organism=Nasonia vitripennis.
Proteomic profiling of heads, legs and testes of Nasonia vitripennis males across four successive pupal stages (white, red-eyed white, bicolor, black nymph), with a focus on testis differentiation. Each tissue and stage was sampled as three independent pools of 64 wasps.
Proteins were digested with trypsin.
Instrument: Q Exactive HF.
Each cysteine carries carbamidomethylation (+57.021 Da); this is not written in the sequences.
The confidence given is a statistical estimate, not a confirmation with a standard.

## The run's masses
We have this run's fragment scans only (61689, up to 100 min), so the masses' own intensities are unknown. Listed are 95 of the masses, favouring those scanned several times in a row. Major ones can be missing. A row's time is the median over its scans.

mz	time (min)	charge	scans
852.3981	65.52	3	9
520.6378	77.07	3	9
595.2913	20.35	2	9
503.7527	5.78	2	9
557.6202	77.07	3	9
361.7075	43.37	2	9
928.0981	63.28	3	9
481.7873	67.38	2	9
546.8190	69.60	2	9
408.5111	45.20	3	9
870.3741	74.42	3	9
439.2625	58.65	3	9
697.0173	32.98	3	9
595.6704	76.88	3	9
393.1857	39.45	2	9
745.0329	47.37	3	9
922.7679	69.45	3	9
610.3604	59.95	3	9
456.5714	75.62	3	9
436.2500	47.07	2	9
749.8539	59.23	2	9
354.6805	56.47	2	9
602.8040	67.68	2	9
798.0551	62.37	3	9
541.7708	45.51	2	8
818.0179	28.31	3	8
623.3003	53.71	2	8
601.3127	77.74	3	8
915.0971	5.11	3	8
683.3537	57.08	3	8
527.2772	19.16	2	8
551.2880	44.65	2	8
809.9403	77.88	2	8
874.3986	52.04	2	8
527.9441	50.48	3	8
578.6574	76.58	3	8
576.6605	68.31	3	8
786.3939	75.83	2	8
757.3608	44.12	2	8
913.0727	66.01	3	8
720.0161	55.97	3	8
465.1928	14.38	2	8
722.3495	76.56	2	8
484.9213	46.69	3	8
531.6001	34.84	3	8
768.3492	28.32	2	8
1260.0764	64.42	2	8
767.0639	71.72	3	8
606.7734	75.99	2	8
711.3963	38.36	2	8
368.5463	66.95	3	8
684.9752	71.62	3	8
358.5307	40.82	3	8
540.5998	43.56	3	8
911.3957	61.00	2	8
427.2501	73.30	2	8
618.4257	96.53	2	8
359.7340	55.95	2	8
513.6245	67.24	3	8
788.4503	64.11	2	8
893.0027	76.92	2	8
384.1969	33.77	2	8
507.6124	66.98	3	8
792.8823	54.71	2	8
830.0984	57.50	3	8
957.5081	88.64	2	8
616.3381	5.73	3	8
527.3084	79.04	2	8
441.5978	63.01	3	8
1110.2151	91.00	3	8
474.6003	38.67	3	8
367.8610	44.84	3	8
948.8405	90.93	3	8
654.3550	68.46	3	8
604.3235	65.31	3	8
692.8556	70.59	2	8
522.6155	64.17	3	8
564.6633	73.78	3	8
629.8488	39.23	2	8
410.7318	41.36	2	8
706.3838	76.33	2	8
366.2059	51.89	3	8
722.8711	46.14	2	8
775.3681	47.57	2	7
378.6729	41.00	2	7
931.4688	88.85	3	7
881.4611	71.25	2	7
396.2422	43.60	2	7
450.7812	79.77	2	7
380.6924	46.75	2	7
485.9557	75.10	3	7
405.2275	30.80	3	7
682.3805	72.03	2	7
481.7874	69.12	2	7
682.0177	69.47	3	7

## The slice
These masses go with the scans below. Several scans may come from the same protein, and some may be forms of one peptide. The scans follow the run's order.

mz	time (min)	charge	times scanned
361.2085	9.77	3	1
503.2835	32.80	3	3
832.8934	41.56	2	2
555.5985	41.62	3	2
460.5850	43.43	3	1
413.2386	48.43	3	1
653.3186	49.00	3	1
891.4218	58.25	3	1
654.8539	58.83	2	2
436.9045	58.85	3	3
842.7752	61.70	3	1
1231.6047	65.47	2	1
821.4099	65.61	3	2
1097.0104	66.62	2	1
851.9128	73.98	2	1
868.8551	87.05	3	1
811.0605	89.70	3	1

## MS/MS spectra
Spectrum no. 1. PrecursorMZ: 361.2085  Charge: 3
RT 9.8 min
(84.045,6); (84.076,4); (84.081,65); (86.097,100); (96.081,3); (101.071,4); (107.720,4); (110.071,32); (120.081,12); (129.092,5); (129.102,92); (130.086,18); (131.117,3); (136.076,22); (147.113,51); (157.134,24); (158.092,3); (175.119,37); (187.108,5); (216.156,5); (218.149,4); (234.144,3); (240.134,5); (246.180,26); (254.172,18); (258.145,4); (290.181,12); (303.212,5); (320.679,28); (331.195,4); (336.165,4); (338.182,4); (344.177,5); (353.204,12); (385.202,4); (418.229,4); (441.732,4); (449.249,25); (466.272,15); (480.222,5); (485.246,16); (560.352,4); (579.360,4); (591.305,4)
Best candidate: no peptide assigned

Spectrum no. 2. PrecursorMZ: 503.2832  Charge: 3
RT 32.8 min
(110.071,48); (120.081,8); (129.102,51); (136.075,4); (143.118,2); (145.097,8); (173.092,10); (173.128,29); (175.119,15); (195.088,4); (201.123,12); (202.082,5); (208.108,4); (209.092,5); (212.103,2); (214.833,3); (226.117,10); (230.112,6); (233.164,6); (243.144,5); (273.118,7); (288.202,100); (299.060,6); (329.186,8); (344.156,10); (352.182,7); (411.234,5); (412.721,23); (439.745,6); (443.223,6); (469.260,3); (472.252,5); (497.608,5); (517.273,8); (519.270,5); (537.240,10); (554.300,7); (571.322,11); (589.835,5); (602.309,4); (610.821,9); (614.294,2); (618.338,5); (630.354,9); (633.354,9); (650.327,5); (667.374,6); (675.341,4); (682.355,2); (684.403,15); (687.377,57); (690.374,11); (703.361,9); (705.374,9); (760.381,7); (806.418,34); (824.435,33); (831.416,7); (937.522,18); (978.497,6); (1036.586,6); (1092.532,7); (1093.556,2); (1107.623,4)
Best candidate: KNSAAVLHGINDLR 99%
Source protein: Sorbitol dehydrogenase (A0A7M7Q3E8)
Explained peaks:
- Imm-H, 110.071
- y1, 175.119
- internal-HG, 195.088
- internal-NS, 202.082
- internal-SAA-H2O, 212.103
- b2-NH3, 226.117
- internal-SAA, 230.112
- b2, 243.144
- internal-NSA, 273.118
- y2, 288.202
- internal-NSAA, 344.156
- b8^2, 411.234
- y7^2, 412.721
- b9^2, 439.745
- y8^2, 469.260
- b5, 472.252
- precursor-NH3^3, 497.608
- y4, 517.273
- b6, 571.322
- y11^2, 589.835
- b12-NH3^2, 602.309
- b12^2, 610.821
- y5, 630.354
- y12^2, 633.354
- b7, 684.403
- y6, 687.377
- y13^2, 690.374
- y7-H2O, 806.418
- y7, 824.435
- y8, 937.522
- y9, 1036.586
- y10, 1107.623

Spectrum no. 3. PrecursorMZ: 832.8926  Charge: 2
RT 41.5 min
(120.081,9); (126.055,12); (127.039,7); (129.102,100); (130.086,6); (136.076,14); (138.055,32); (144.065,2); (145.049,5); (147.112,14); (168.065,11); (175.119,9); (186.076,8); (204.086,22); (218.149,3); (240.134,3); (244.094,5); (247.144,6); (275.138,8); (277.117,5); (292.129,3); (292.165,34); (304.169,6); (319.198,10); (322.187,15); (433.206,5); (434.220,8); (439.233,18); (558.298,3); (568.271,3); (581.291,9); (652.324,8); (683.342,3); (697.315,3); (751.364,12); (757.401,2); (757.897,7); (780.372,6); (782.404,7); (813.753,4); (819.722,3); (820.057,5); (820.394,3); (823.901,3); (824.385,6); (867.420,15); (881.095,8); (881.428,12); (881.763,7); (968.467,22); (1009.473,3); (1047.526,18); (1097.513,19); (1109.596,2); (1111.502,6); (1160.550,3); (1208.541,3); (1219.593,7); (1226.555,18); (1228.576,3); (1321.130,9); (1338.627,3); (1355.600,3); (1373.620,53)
Best candidate: YKFEETSQAFDTAK 99%
Source protein: Sorbitol dehydrogenase (A0A7M7Q3E8)
Explained peaks:
- Imm-F, 120.081
- y1-H2O, 129.102
- y1-NH3, 130.086
- Imm-Y, 136.076
- y1, 147.112
- y2, 218.149
- b2-NH3, 275.138
- internal-FE, 277.117
- b2, 292.165
- y3, 319.198
- y4, 434.220
- b3, 439.233
- b4, 568.271
- y5, 581.291
- y6, 652.324
- b5, 697.315
- y13^2, 751.364
- precursor-H2O^2, 823.901
- precursor-NH3^2, 824.385
- y8, 867.420
- y9, 968.467
- y10, 1097.513
- y11-H2O, 1208.541
- y11, 1226.555
- y12-H2O, 1355.600
- y12, 1373.620

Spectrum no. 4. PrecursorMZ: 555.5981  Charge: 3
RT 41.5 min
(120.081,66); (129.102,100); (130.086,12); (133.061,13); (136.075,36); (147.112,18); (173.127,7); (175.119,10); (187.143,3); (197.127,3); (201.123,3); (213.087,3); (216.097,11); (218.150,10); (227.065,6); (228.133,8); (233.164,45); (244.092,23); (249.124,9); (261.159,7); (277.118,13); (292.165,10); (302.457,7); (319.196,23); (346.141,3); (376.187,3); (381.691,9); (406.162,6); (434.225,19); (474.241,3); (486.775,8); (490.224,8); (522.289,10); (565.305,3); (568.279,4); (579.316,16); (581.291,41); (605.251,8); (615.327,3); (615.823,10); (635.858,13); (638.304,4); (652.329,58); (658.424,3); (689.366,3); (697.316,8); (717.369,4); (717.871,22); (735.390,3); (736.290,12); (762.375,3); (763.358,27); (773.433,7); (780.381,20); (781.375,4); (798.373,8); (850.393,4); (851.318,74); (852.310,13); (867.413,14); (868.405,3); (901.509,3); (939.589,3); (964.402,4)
The same neutral mass as scan 3, in a different charge state and at about the same time. Recurring here: that scan's b5, y1, y2, y3, y4, y5, y6 and y8.
Best candidate: YKFEETSQAFDTAK 99%
Source protein: Sorbitol dehydrogenase (A0A7M7Q3E8)
Explained peaks:
- Imm-F, 120.081
- y1-H2O, 129.102
- y1-NH3, 130.086
- Imm-Y, 136.075
- y1, 147.112
- y2-NH3, 201.123
- internal-SQ, 216.097
- y2, 218.150
- internal-FE-CO, 249.124
- internal-FE, 277.118
- b2, 292.165
- y3, 319.196
- y7-H2O^2, 381.691
- internal-FEE, 406.162
- y4, 434.225
- b4, 568.279
- y5, 581.291
- y6, 652.329
- b5, 697.316
- y7-H2O, 762.375
- y7-NH3, 763.358
- y7, 780.381
- b6, 798.373
- y8-NH3, 850.393
- y8, 867.413

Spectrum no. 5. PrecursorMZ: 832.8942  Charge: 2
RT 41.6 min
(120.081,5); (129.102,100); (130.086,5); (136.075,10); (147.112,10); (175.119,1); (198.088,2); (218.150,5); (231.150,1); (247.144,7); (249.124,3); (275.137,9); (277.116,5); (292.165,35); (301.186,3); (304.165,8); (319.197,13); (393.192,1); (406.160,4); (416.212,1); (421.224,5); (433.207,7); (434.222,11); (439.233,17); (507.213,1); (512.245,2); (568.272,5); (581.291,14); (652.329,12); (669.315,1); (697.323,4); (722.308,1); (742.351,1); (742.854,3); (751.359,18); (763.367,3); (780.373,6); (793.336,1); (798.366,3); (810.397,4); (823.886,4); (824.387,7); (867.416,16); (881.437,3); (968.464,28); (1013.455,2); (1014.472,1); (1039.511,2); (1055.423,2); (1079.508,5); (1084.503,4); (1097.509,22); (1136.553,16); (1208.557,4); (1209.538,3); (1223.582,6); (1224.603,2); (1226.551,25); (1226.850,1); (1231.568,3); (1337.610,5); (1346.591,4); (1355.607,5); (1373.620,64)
The same neutral mass as scan 4, in a different charge state and at about the same time. Shared peaks include scan 4's b6, y1, y2, y3, y4, y5, y6 and y8.
Best candidate: YKFEETSQAFDTAK 99%
Source protein: Sorbitol dehydrogenase (A0A7M7Q3E8)
Explained peaks:
- Imm-F, 120.081
- y1-H2O, 129.102
- y1-NH3, 130.086
- Imm-Y, 136.075
- y1, 147.112
- y2, 218.150
- internal-FE-CO, 249.124
- b2-NH3, 275.137
- internal-FE, 277.116
- b2, 292.165
- y3-H2O, 301.186
- y3, 319.197
- internal-FEE, 406.160
- y4-H2O, 416.212
- b3-H2O, 421.224
- y4, 434.222
- b3, 439.233
- b4, 568.272
- y5, 581.291
- y6, 652.329
- b5, 697.323
- y13-H2O^2, 742.351
- y13-NH3^2, 742.854
- y13^2, 751.359
- y7-NH3, 763.367
- b6, 798.366
- precursor-H2O^2, 823.886
- precursor-NH3^2, 824.387
- y8, 867.416
- y9, 968.464
- b8, 1013.455
- y10-H2O, 1079.508
- b9, 1084.503
- y10, 1097.509
- y11, 1226.551
- b10, 1231.568
- b11, 1346.591
- y12-H2O, 1355.607
- y12, 1373.620
Another precursor seems to contribute: GTGLNSPASAGTAGEFTK, 2+, precursor 833.41. Ions: y8 810.397, y9 881.437, y12 1136.553, y13 1223.582

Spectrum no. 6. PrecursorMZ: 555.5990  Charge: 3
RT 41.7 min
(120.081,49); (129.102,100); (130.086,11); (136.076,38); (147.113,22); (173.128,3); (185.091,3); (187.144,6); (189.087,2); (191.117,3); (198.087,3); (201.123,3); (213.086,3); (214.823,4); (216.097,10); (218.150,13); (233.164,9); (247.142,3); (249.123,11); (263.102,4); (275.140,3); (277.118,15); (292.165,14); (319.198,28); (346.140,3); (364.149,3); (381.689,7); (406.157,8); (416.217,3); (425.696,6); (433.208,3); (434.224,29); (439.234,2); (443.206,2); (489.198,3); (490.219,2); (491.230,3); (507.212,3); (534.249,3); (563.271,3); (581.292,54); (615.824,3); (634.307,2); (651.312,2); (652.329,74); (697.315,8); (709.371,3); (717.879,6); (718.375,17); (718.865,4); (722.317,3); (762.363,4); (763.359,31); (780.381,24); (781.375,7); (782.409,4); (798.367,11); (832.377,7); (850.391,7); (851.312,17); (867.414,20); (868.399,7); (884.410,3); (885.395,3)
Same neutral mass as scan 5, at another charge and at about the same time. Recurring here: that scan's b6, y1, y2, y3, y4, y5, y6 and y8.
Best candidate: YKFEETSQAFDTAK 99%
Source protein: Sorbitol dehydrogenase (A0A7M7Q3E8)
Explained peaks:
- Imm-F, 120.081
- y1-H2O, 129.102
- y1-NH3, 130.086
- Imm-Y, 136.076
- y1, 147.113
- internal-TS, 189.087
- internal-SQ-H2O, 198.087
- y2-NH3, 201.123
- internal-SQ, 216.097
- y2, 218.150
- internal-FE-CO, 249.123
- internal-FD, 263.102
- b2-NH3, 275.140
- internal-FE, 277.118
- b2, 292.165
- y3, 319.198
- internal-FDT-H2O, 346.140
- internal-FDT, 364.149
- y7-H2O^2, 381.689
- internal-FEE, 406.157
- y4-H2O, 416.217
- y8-NH3^2, 425.696
- y4, 434.224
- b3, 439.234
- b7^2, 443.206
- y5, 581.292
- y6, 652.329
- b5, 697.315
- y7-NH3, 763.359
- y7, 780.381
- b6, 798.367
- y8-NH3, 850.391
- y8, 867.414
- b7, 885.395

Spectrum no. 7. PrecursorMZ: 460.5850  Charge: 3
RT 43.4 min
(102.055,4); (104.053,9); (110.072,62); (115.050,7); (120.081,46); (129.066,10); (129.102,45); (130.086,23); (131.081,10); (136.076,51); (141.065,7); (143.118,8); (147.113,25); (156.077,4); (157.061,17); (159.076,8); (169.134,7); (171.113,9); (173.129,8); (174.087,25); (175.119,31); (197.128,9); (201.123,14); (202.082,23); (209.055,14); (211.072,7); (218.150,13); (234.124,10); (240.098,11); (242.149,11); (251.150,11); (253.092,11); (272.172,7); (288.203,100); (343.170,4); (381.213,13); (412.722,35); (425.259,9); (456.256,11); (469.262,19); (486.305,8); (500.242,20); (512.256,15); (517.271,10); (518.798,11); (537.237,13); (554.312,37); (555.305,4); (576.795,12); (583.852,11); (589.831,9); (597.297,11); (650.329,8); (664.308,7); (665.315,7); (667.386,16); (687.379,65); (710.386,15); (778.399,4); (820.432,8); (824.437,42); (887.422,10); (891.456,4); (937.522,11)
Relative to scan 2, this peptide measures about 128.09 Da lighter. Recurring here: that scan's y2, y4, y6, y7, y7^2, y8, y8^2 and y11^2.
Best candidate: NSAAVLHGINDLR 99%
Source protein: Sorbitol dehydrogenase (A0A7M7Q3E8)
Explained peaks:
- Imm-H, 110.072
- internal-SA-CO, 131.081
- internal-SA-H2O, 141.065
- internal-AV-CO, 143.118
- internal-SA, 159.076
- internal-AV, 171.113
- a2, 174.087
- y1, 175.119
- b2, 202.082
- internal-AAV, 242.149
- internal-LH, 251.150
- y2, 288.203
- y7^2, 412.722
- y8^2, 469.262
- y4-NH3, 500.242
- y4, 517.271
- y9^2, 518.798
- y10^2, 554.312
- y11^2, 589.831
- y6, 687.379
- y7, 824.437
- y8, 937.522

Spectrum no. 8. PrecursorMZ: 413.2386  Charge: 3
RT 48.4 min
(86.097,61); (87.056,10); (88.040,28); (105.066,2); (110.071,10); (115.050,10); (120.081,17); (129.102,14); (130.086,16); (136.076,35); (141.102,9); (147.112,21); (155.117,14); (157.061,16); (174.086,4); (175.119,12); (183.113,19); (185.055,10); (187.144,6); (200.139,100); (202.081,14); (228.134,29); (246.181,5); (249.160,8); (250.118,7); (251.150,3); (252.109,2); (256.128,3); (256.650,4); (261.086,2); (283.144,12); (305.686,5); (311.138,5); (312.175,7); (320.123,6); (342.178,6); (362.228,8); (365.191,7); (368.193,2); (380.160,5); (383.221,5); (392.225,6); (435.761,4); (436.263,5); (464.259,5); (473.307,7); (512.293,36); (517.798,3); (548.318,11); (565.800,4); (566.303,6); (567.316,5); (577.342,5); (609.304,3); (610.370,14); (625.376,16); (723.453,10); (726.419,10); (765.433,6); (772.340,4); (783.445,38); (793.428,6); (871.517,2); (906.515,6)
Best candidate: NINLGTIVTHR 99%
Source protein: Sorbitol dehydrogenase (A0A7M7Q3E8)
Explained peaks:
- Imm-L/I, 86.097
- a1, 87.056
- Imm-H, 110.071
- y1, 175.119
- a2, 200.139
- b2, 228.134
- y4^2, 256.650
- y2, 312.175
- b3, 342.178
- y7-H2O^2, 383.221
- y7^2, 392.225
- y4, 512.293
- y5, 625.376
- b7, 726.419
- y7-H2O, 765.433
- y7, 783.445

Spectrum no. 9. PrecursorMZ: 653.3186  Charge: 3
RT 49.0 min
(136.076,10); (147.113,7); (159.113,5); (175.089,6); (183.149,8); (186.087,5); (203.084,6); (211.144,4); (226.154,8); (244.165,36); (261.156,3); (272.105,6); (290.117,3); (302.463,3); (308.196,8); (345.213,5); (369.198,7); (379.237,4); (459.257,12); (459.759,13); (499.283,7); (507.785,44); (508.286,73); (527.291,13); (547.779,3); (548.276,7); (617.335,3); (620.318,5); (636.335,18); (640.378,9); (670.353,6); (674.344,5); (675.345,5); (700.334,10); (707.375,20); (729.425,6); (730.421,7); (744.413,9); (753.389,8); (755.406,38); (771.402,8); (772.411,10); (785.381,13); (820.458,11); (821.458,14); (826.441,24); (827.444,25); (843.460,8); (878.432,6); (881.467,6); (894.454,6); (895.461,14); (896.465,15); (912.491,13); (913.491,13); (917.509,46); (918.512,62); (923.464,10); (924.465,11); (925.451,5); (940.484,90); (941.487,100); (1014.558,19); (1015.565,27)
Best candidate: MASVGICGSDVHYLVHGR 90%
Source protein: Sorbitol dehydrogenase (A0A7M7Q3E8)
Explained peaks:
- Imm-Y, 136.076
- a2, 175.089
- b2, 203.084
- b3-H2O, 272.105
- b3, 290.117
- y3, 369.198
- y11^2, 620.318
- y12^2, 700.334
- y6, 744.413
- y14^2, 785.381
- y16^2, 878.432
- y7, 881.467
Another precursor seems to contribute: LRQEIDANPPLAGAYTPK, 3+, precursor 652.02. Ions: y1 147.113, y2 244.165, y3 345.213, b4 527.291, y6 636.335, b5 640.378, y7 707.375, b6 755.406, y8 820.458, b7 826.441, y9 917.509, b8 940.484, y10 1014.558

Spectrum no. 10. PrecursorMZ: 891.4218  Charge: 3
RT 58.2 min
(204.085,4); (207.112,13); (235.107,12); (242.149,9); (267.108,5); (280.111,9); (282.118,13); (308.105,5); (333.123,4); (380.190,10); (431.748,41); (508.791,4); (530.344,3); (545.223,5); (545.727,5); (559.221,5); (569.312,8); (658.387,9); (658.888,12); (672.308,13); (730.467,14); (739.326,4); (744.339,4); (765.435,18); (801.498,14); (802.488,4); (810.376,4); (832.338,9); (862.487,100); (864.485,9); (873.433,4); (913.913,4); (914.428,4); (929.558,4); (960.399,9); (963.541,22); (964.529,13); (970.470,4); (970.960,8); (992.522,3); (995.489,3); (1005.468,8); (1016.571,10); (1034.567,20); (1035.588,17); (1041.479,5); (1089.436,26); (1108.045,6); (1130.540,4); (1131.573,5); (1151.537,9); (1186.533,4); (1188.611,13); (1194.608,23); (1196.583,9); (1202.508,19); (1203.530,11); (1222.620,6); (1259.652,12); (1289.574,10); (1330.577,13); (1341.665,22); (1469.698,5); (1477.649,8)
Best candidate: SGHYNLCQEIQFCATPPVHGSLR via the M+1 peak 99%
Source protein: Sorbitol dehydrogenase (A0A7M7Q3E8)
Explained peaks:
- internal-IQ, 242.149
- internal-FC-CO, 280.111
- b3, 282.118
- internal-FC, 308.105
- internal-CAT, 333.123
- y8^2, 431.748
- y10-H2O^2, 508.791
- b9^2, 545.223
- b9^2+i, 545.727
- b5, 559.221
- y5, 569.312
- b6, 672.308
- b12^2, 739.326
- y7, 765.435
- b7, 832.338
- y8, 862.487
- b8, 960.399
- y9, 963.541
- y10-H2O, 1016.571
- y10, 1034.567
- b9, 1089.436
- y11, 1194.608
- b10, 1202.508
- b11, 1330.577
- y12, 1341.665
- b12, 1477.649

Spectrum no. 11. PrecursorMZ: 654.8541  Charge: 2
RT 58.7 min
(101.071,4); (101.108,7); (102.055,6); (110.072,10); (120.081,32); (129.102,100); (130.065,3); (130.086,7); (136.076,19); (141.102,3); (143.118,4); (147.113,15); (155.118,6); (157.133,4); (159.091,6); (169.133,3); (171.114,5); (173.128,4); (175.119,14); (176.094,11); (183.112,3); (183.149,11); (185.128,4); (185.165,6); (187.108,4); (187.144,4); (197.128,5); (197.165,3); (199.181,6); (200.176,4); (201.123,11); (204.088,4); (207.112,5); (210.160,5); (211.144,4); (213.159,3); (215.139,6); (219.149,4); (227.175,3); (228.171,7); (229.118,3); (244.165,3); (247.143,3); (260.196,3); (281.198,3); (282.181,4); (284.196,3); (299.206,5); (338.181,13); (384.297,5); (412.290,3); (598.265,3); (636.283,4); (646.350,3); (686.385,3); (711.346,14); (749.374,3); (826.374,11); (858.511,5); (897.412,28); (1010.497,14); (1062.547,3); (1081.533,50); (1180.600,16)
Best candidate: KVAIADLMEYR 99%
Source protein: Sorbitol dehydrogenase (A0A7M7Q3E8)
Explained peaks:
- a1, 101.108
- Imm-E, 102.055
- Imm-Y, 136.076
- internal-VA-CO, 143.118
- internal-AI-CO, 157.133
- internal-VA, 171.114
- y1, 175.119
- internal-AI, 185.128
- a2, 200.176
- internal-DL-CO, 201.123
- b2-H2O, 210.160
- b2-NH3, 211.144
- b2, 228.171
- internal-DL, 229.118
- b3-H2O, 281.198
- b3-NH3, 282.181
- internal-VAI, 284.196
- b3, 299.206
- y2, 338.181
- a4, 384.297
- b4, 412.290
- y4, 598.265
- y5, 711.346
- y6, 826.374
- y7, 897.412
- y8, 1010.497
- y9, 1081.533
- y10, 1180.600

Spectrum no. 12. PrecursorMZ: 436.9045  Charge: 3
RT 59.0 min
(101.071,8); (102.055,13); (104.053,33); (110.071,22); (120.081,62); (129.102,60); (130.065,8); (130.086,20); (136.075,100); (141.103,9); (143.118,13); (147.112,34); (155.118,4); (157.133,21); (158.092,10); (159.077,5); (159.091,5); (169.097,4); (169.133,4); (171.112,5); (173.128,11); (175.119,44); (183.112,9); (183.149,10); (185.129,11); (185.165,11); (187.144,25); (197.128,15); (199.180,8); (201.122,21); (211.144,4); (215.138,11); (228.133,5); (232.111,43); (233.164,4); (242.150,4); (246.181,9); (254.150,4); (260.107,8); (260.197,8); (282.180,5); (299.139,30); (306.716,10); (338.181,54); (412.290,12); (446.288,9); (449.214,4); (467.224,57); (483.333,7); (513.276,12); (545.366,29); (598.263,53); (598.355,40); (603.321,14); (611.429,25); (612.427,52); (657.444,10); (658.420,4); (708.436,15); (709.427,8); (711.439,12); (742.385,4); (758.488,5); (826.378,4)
Same neutral mass as scan 11, in a different charge state and at about the same time. Shared peaks include that scan's b4, y1, y2, y4 and y6.
Best candidate: KVAIADLMEYR 99%
Source protein: Sorbitol dehydrogenase (A0A7M7Q3E8)
Explained peaks:
- Imm-E, 102.055
- Imm-M, 104.053
- Imm-Y, 136.075
- b3-H2O^2, 141.103
- y1-NH3, 158.092
- y1, 175.119
- b2-NH3, 211.144
- b5-H2O^2, 233.164
- b3-NH3, 282.180
- y2, 338.181
- b4, 412.290
- y7^2, 449.214
- y3, 467.224
- b5, 483.333
- y4, 598.263
- b6, 598.355
- b7, 711.439
- y6, 826.378

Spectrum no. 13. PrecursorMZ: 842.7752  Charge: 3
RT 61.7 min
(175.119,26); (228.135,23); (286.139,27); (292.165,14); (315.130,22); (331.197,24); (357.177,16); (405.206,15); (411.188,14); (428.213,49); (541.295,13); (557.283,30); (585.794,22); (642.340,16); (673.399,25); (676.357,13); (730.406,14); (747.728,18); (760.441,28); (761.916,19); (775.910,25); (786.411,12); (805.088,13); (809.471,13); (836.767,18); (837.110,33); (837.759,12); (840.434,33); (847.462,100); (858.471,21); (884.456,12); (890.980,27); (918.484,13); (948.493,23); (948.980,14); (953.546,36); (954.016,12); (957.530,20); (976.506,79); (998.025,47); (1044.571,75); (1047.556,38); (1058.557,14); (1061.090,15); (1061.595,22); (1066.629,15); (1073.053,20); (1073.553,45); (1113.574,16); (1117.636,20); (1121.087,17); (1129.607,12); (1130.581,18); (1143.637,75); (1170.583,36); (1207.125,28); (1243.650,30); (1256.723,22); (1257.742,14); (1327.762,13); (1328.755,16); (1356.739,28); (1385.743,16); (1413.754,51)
Best candidate: IGDFVVDRPMIIGHESSGTVIQR 99%
Source protein: Sorbitol dehydrogenase (A0A7M7Q3E8)
Explained peaks:
- y1, 175.119
- b3, 286.139
- y10^2, 557.283
- y11^2, 585.794
- y12^2, 642.340
- y6, 673.399
- y20^3, 747.728
- y7, 760.441
- b14^2, 775.910
- precursor-H2O^3, 836.767
- precursor-NH3^3, 837.110
- b15^2, 840.434
- y8, 847.462
- b8-H2O, 884.456
- y16^2, 890.980
- y17^2, 948.493
- y9, 976.506
- y18^2, 998.025
- y19^2, 1047.556
- y10, 1113.574
- y20^2, 1121.087
- b10, 1130.581
- y11, 1170.583
- y22^2, 1207.125
- b11, 1243.650
- b12, 1356.739
- b13, 1413.754

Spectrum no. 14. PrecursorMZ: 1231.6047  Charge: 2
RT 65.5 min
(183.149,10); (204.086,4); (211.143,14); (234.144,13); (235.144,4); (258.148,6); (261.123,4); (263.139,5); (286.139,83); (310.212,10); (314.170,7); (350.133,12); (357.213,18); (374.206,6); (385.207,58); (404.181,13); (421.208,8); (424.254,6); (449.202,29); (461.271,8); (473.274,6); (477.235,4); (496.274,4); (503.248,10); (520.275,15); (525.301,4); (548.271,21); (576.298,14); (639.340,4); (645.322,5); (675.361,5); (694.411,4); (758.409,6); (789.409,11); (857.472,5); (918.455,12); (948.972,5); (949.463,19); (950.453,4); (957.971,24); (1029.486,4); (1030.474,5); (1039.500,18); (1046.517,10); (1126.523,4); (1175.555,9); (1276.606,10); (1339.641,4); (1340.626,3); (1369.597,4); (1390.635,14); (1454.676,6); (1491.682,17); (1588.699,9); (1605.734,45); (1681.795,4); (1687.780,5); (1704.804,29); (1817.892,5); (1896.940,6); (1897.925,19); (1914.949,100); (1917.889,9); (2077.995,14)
Best candidate: ADVVYPIVNTNTEQENVDNISK 99%
Source protein: Sorbitol dehydrogenase (A0A7M7Q3E8)
Explained peaks:
- internal-PI-CO, 183.149
- internal-PI, 211.143
- y2, 234.144
- internal-VY-CO, 235.144
- a3, 258.148
- internal-YP, 261.123
- internal-VY, 263.139
- b3, 286.139
- internal-PIV, 310.212
- internal-DVV, 314.170
- a4, 357.213
- internal-YPI, 374.206
- b4, 385.207
- internal-PIVN, 424.254
- y4, 461.271
- internal-VYPI, 473.274
- internal-DVVY, 477.235
- a5, 520.275
- internal-PIVNT, 525.301
- b5, 548.271
- y5, 576.298
- internal-PIVNTN, 639.340
- b6, 645.322
- y6, 675.361
- b7, 758.409
- y7, 789.409
- b8, 857.472
- y8, 918.455
- y17-H2O^2, 948.972
- y17-NH3^2, 949.463
- y17^2, 957.971
- y9-NH3, 1029.486
- y18^2, 1039.500
- y9, 1046.517
- y10, 1175.555
- y11, 1276.606
- y12, 1390.635
- y13, 1491.682
- y14-NH3, 1588.699
- y14, 1605.734
- y15-NH3, 1687.780
- y15, 1704.804
- y16, 1817.892
- y17-H2O, 1896.940
- y17-NH3, 1897.925
- y17, 1914.949
- y18, 2077.995

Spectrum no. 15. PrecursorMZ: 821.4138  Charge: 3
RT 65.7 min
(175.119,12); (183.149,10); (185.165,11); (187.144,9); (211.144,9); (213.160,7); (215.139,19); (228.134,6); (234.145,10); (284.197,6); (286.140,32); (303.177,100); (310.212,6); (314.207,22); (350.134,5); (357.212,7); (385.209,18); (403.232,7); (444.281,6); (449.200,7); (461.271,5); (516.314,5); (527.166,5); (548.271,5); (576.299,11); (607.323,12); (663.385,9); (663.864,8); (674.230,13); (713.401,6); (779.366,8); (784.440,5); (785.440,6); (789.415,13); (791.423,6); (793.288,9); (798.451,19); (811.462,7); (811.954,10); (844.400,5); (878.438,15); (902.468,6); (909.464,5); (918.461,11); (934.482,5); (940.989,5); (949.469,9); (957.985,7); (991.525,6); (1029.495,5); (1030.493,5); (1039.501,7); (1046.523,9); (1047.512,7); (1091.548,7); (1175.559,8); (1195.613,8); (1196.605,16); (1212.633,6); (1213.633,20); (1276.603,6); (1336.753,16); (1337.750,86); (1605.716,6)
The same neutral mass as scan 14, at another charge and at about the same time. Shared peaks include scan 14's y7, y8, y9, y10, y11, y14, y17^2 and y18^2.
Best candidate: ADVVYPIVNTNTEQENVDNISK 90%
Source protein: Sorbitol dehydrogenase (A0A7M7Q3E8)
Explained peaks:
- y2, 234.145
- b3, 286.140
- internal-PIV, 310.212
- a4, 357.212
- b4, 385.209
- y4, 461.271
- b5, 548.271
- y5, 576.299
- y7, 789.415
- y15-NH3^2, 844.400
- y16^2, 909.464
- y8, 918.461
- y17-NH3^2, 949.469
- y17^2, 957.985
- y9-NH3, 1029.495
- y18-H2O^2, 1030.493
- y18^2, 1039.501
- y9, 1046.523
- y10, 1175.559
- y11, 1276.603
- y14, 1605.716

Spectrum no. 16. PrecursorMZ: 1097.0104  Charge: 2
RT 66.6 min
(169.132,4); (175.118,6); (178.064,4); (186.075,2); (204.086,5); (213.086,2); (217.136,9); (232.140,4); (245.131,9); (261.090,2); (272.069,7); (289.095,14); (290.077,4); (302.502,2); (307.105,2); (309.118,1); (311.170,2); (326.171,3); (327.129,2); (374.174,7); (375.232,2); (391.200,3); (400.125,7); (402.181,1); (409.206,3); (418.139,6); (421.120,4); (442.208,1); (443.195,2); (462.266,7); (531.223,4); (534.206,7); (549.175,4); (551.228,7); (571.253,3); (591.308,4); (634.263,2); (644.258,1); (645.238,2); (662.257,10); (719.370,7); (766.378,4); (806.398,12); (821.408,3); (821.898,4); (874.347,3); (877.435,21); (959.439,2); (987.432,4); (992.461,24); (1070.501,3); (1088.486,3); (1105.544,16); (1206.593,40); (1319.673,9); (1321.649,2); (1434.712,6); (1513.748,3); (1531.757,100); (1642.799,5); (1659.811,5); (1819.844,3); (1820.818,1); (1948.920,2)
Best candidate: LMECQPDITIDASGAESSIR 99%
Source protein: Sorbitol dehydrogenase (A0A7M7Q3E8)
Explained peaks:
- y1, 175.118
- internal-PD, 213.086
- a2, 217.136
- b2, 245.131
- internal-ME, 261.090
- internal-CQ, 289.095
- internal-PDI, 326.171
- b3, 374.174
- y3, 375.232
- internal-ECQ-H2O, 400.125
- internal-ECQ, 418.139
- internal-MEC, 421.120
- y4, 462.266
- b4, 534.206
- internal-MECQ, 549.175
- y5, 591.308
- a5, 634.263
- b5-H2O, 644.258
- b5-NH3, 645.238
- b5, 662.257
- y7, 719.370
- y15^2, 766.378
- y8, 806.398
- y16-H2O^2, 821.408
- y16-NH3^2, 821.898
- b7, 874.347
- y9, 877.435
- b8, 987.432
- y10, 992.461
- y11, 1105.544
- y12, 1206.593
- y13, 1319.673
- y14, 1434.712
- y15-H2O, 1513.748
- y15, 1531.757
- y16-NH3, 1642.799
- y16, 1659.811
- y17, 1819.844

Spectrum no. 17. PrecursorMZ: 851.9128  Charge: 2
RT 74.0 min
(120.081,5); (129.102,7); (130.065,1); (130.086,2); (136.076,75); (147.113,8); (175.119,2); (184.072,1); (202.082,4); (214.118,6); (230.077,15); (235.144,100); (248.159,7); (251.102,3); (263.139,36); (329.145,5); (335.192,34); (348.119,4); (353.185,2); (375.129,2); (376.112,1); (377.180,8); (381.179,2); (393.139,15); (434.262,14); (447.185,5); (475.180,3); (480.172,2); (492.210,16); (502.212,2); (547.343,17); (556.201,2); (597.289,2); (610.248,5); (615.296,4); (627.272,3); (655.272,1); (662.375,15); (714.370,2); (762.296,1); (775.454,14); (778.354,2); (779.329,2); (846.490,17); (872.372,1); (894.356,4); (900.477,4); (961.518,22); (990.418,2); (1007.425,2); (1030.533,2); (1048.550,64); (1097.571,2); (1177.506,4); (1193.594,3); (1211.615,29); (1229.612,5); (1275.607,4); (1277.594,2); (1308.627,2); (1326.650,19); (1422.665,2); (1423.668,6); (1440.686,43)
Best candidate: YVNDYSDALDLVSTK 99%
Source protein: Sorbitol dehydrogenase (A0A7M7Q3E8)
Explained peaks:
- y1-H2O, 129.102
- y1-NH3, 130.086
- Imm-Y, 136.076
- y1, 147.113
- internal-ND-CO, 202.082
- internal-VN, 214.118
- internal-ND, 230.077
- a2, 235.144
- y2, 248.159
- internal-YS, 251.102
- b2, 263.139
- internal-VND, 329.145
- y3, 335.192
- b3, 377.180
- internal-NDY, 393.139
- y4, 434.262
- b4-NH3, 475.180
- internal-NDYS, 480.172
- b4, 492.210
- y5, 547.343
- a5, 627.272
- b5, 655.272
- y6, 662.375
- y7, 775.454
- y8, 846.490
- y9, 961.518
- y10-H2O, 1030.533
- y10, 1048.550
- y11-H2O, 1193.594
- y11, 1211.615
- y12-H2O, 1308.627
- y12, 1326.650
- y13-H2O, 1422.665
- y13-NH3, 1423.668
- y13, 1440.686

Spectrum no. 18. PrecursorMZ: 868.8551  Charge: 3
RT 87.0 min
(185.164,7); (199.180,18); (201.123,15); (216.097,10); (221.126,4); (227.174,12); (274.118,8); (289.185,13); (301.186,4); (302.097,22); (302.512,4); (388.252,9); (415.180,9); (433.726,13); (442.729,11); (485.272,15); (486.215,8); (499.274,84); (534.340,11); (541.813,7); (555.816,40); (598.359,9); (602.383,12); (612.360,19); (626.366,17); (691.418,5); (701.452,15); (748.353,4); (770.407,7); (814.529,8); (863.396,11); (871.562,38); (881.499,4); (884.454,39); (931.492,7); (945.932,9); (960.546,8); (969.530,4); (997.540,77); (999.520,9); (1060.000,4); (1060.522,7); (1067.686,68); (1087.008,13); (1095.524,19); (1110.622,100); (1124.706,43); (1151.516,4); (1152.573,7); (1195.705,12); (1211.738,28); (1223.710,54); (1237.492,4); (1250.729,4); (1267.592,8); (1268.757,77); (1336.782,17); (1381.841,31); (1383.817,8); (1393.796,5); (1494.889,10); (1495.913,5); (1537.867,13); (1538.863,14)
Best candidate: RAEVGIGSNLLILGSGPVGLVTLVAAK 99%
Source protein: Sorbitol dehydrogenase (A0A7M7Q3E8)
Explained peaks:
- internal-LL-CO, 199.180
- y2-NH3, 201.123
- internal-LL, 227.174
- y3, 289.185
- y4, 388.252
- b9-H2O^2, 433.726
- b9^2, 442.729
- b10^2, 499.274
- y11^2, 534.340
- b11^2, 555.816
- y6, 602.383
- b12^2, 612.360
- b6, 626.366
- y15^2, 691.418
- y7, 701.452
- b8, 770.407
- y8, 814.529
- y9, 871.562
- b9, 884.454
- b10, 997.540
- y11, 1067.686
- b11, 1110.622
- y12, 1124.706
- a12, 1195.705
- y13, 1211.738
- b12, 1223.710
- y14-H2O, 1250.729
- y14, 1268.757
- b13, 1336.782
- y15, 1381.841
- b14, 1393.796
- b16, 1537.867
- b16+i, 1538.863

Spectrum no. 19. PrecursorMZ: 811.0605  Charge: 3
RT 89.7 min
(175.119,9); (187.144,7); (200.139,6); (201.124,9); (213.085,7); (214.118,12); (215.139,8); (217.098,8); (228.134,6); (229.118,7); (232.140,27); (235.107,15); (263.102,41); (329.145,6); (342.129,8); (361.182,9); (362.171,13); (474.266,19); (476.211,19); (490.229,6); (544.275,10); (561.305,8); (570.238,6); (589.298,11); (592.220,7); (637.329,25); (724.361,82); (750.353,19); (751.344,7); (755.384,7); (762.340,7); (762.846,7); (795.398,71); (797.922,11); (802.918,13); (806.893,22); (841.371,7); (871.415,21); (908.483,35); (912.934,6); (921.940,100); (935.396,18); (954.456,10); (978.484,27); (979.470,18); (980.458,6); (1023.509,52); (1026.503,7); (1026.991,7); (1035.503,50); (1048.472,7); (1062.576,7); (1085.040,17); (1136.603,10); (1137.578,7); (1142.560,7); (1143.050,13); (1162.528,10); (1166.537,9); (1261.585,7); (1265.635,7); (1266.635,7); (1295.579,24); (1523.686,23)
Best candidate: none found

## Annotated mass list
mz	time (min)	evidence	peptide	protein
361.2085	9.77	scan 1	unknown	-
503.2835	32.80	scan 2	KNSAAVLHGINDLR	Sorbitol dehydrogenase (A0A7M7Q3E8)
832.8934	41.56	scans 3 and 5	YKFEETSQAFDTAK	Sorbitol dehydrogenase (A0A7M7Q3E8)
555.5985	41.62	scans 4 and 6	YKFEETSQAFDTAK	Sorbitol dehydrogenase (A0A7M7Q3E8)
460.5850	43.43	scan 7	NSAAVLHGINDLR	Sorbitol dehydrogenase (A0A7M7Q3E8)
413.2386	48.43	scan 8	NINLGTIVTHR	Sorbitol dehydrogenase (A0A7M7Q3E8)
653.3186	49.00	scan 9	MASVGICGSDVHYLVHGR	Sorbitol dehydrogenase (A0A7M7Q3E8)
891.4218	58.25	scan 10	SGHYNLCQEIQFCATPPVHGSLR via the M+1 peak	Sorbitol dehydrogenase (A0A7M7Q3E8)
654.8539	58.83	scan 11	KVAIADLMEYR	Sorbitol dehydrogenase (A0A7M7Q3E8)
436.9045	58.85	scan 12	KVAIADLMEYR	Sorbitol dehydrogenase (A0A7M7Q3E8)
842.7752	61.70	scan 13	IGDFVVDRPMIIGHESSGTVIQR	Sorbitol dehydrogenase (A0A7M7Q3E8)
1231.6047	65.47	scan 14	ADVVYPIVNTNTEQENVDNISK	Sorbitol dehydrogenase (A0A7M7Q3E8)
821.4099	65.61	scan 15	ADVVYPIVNTNTEQENVDNISK	Sorbitol dehydrogenase (A0A7M7Q3E8)
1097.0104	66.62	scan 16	LMECQPDITIDASGAESSIR	Sorbitol dehydrogenase (A0A7M7Q3E8)
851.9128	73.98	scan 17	YVNDYSDALDLVSTK	Sorbitol dehydrogenase (A0A7M7Q3E8)
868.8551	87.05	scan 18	RAEVGIGSNLLILGSGPVGLVTLVAAK	Sorbitol dehydrogenase (A0A7M7Q3E8)
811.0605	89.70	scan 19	unknown	-

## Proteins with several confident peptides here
- Scans 2, 3, 4, 5, 6, 7, 8, 9, 10, 11, 12, 13, 14, 15, 16, 17 and 18: 12 peptides of Sorbitol dehydrogenase (A0A7M7Q3E8). These scans cover residues 4-17, 35-75, 104-126, 163-189, 195-205, 214-255 and 297-336 of its 350 residues.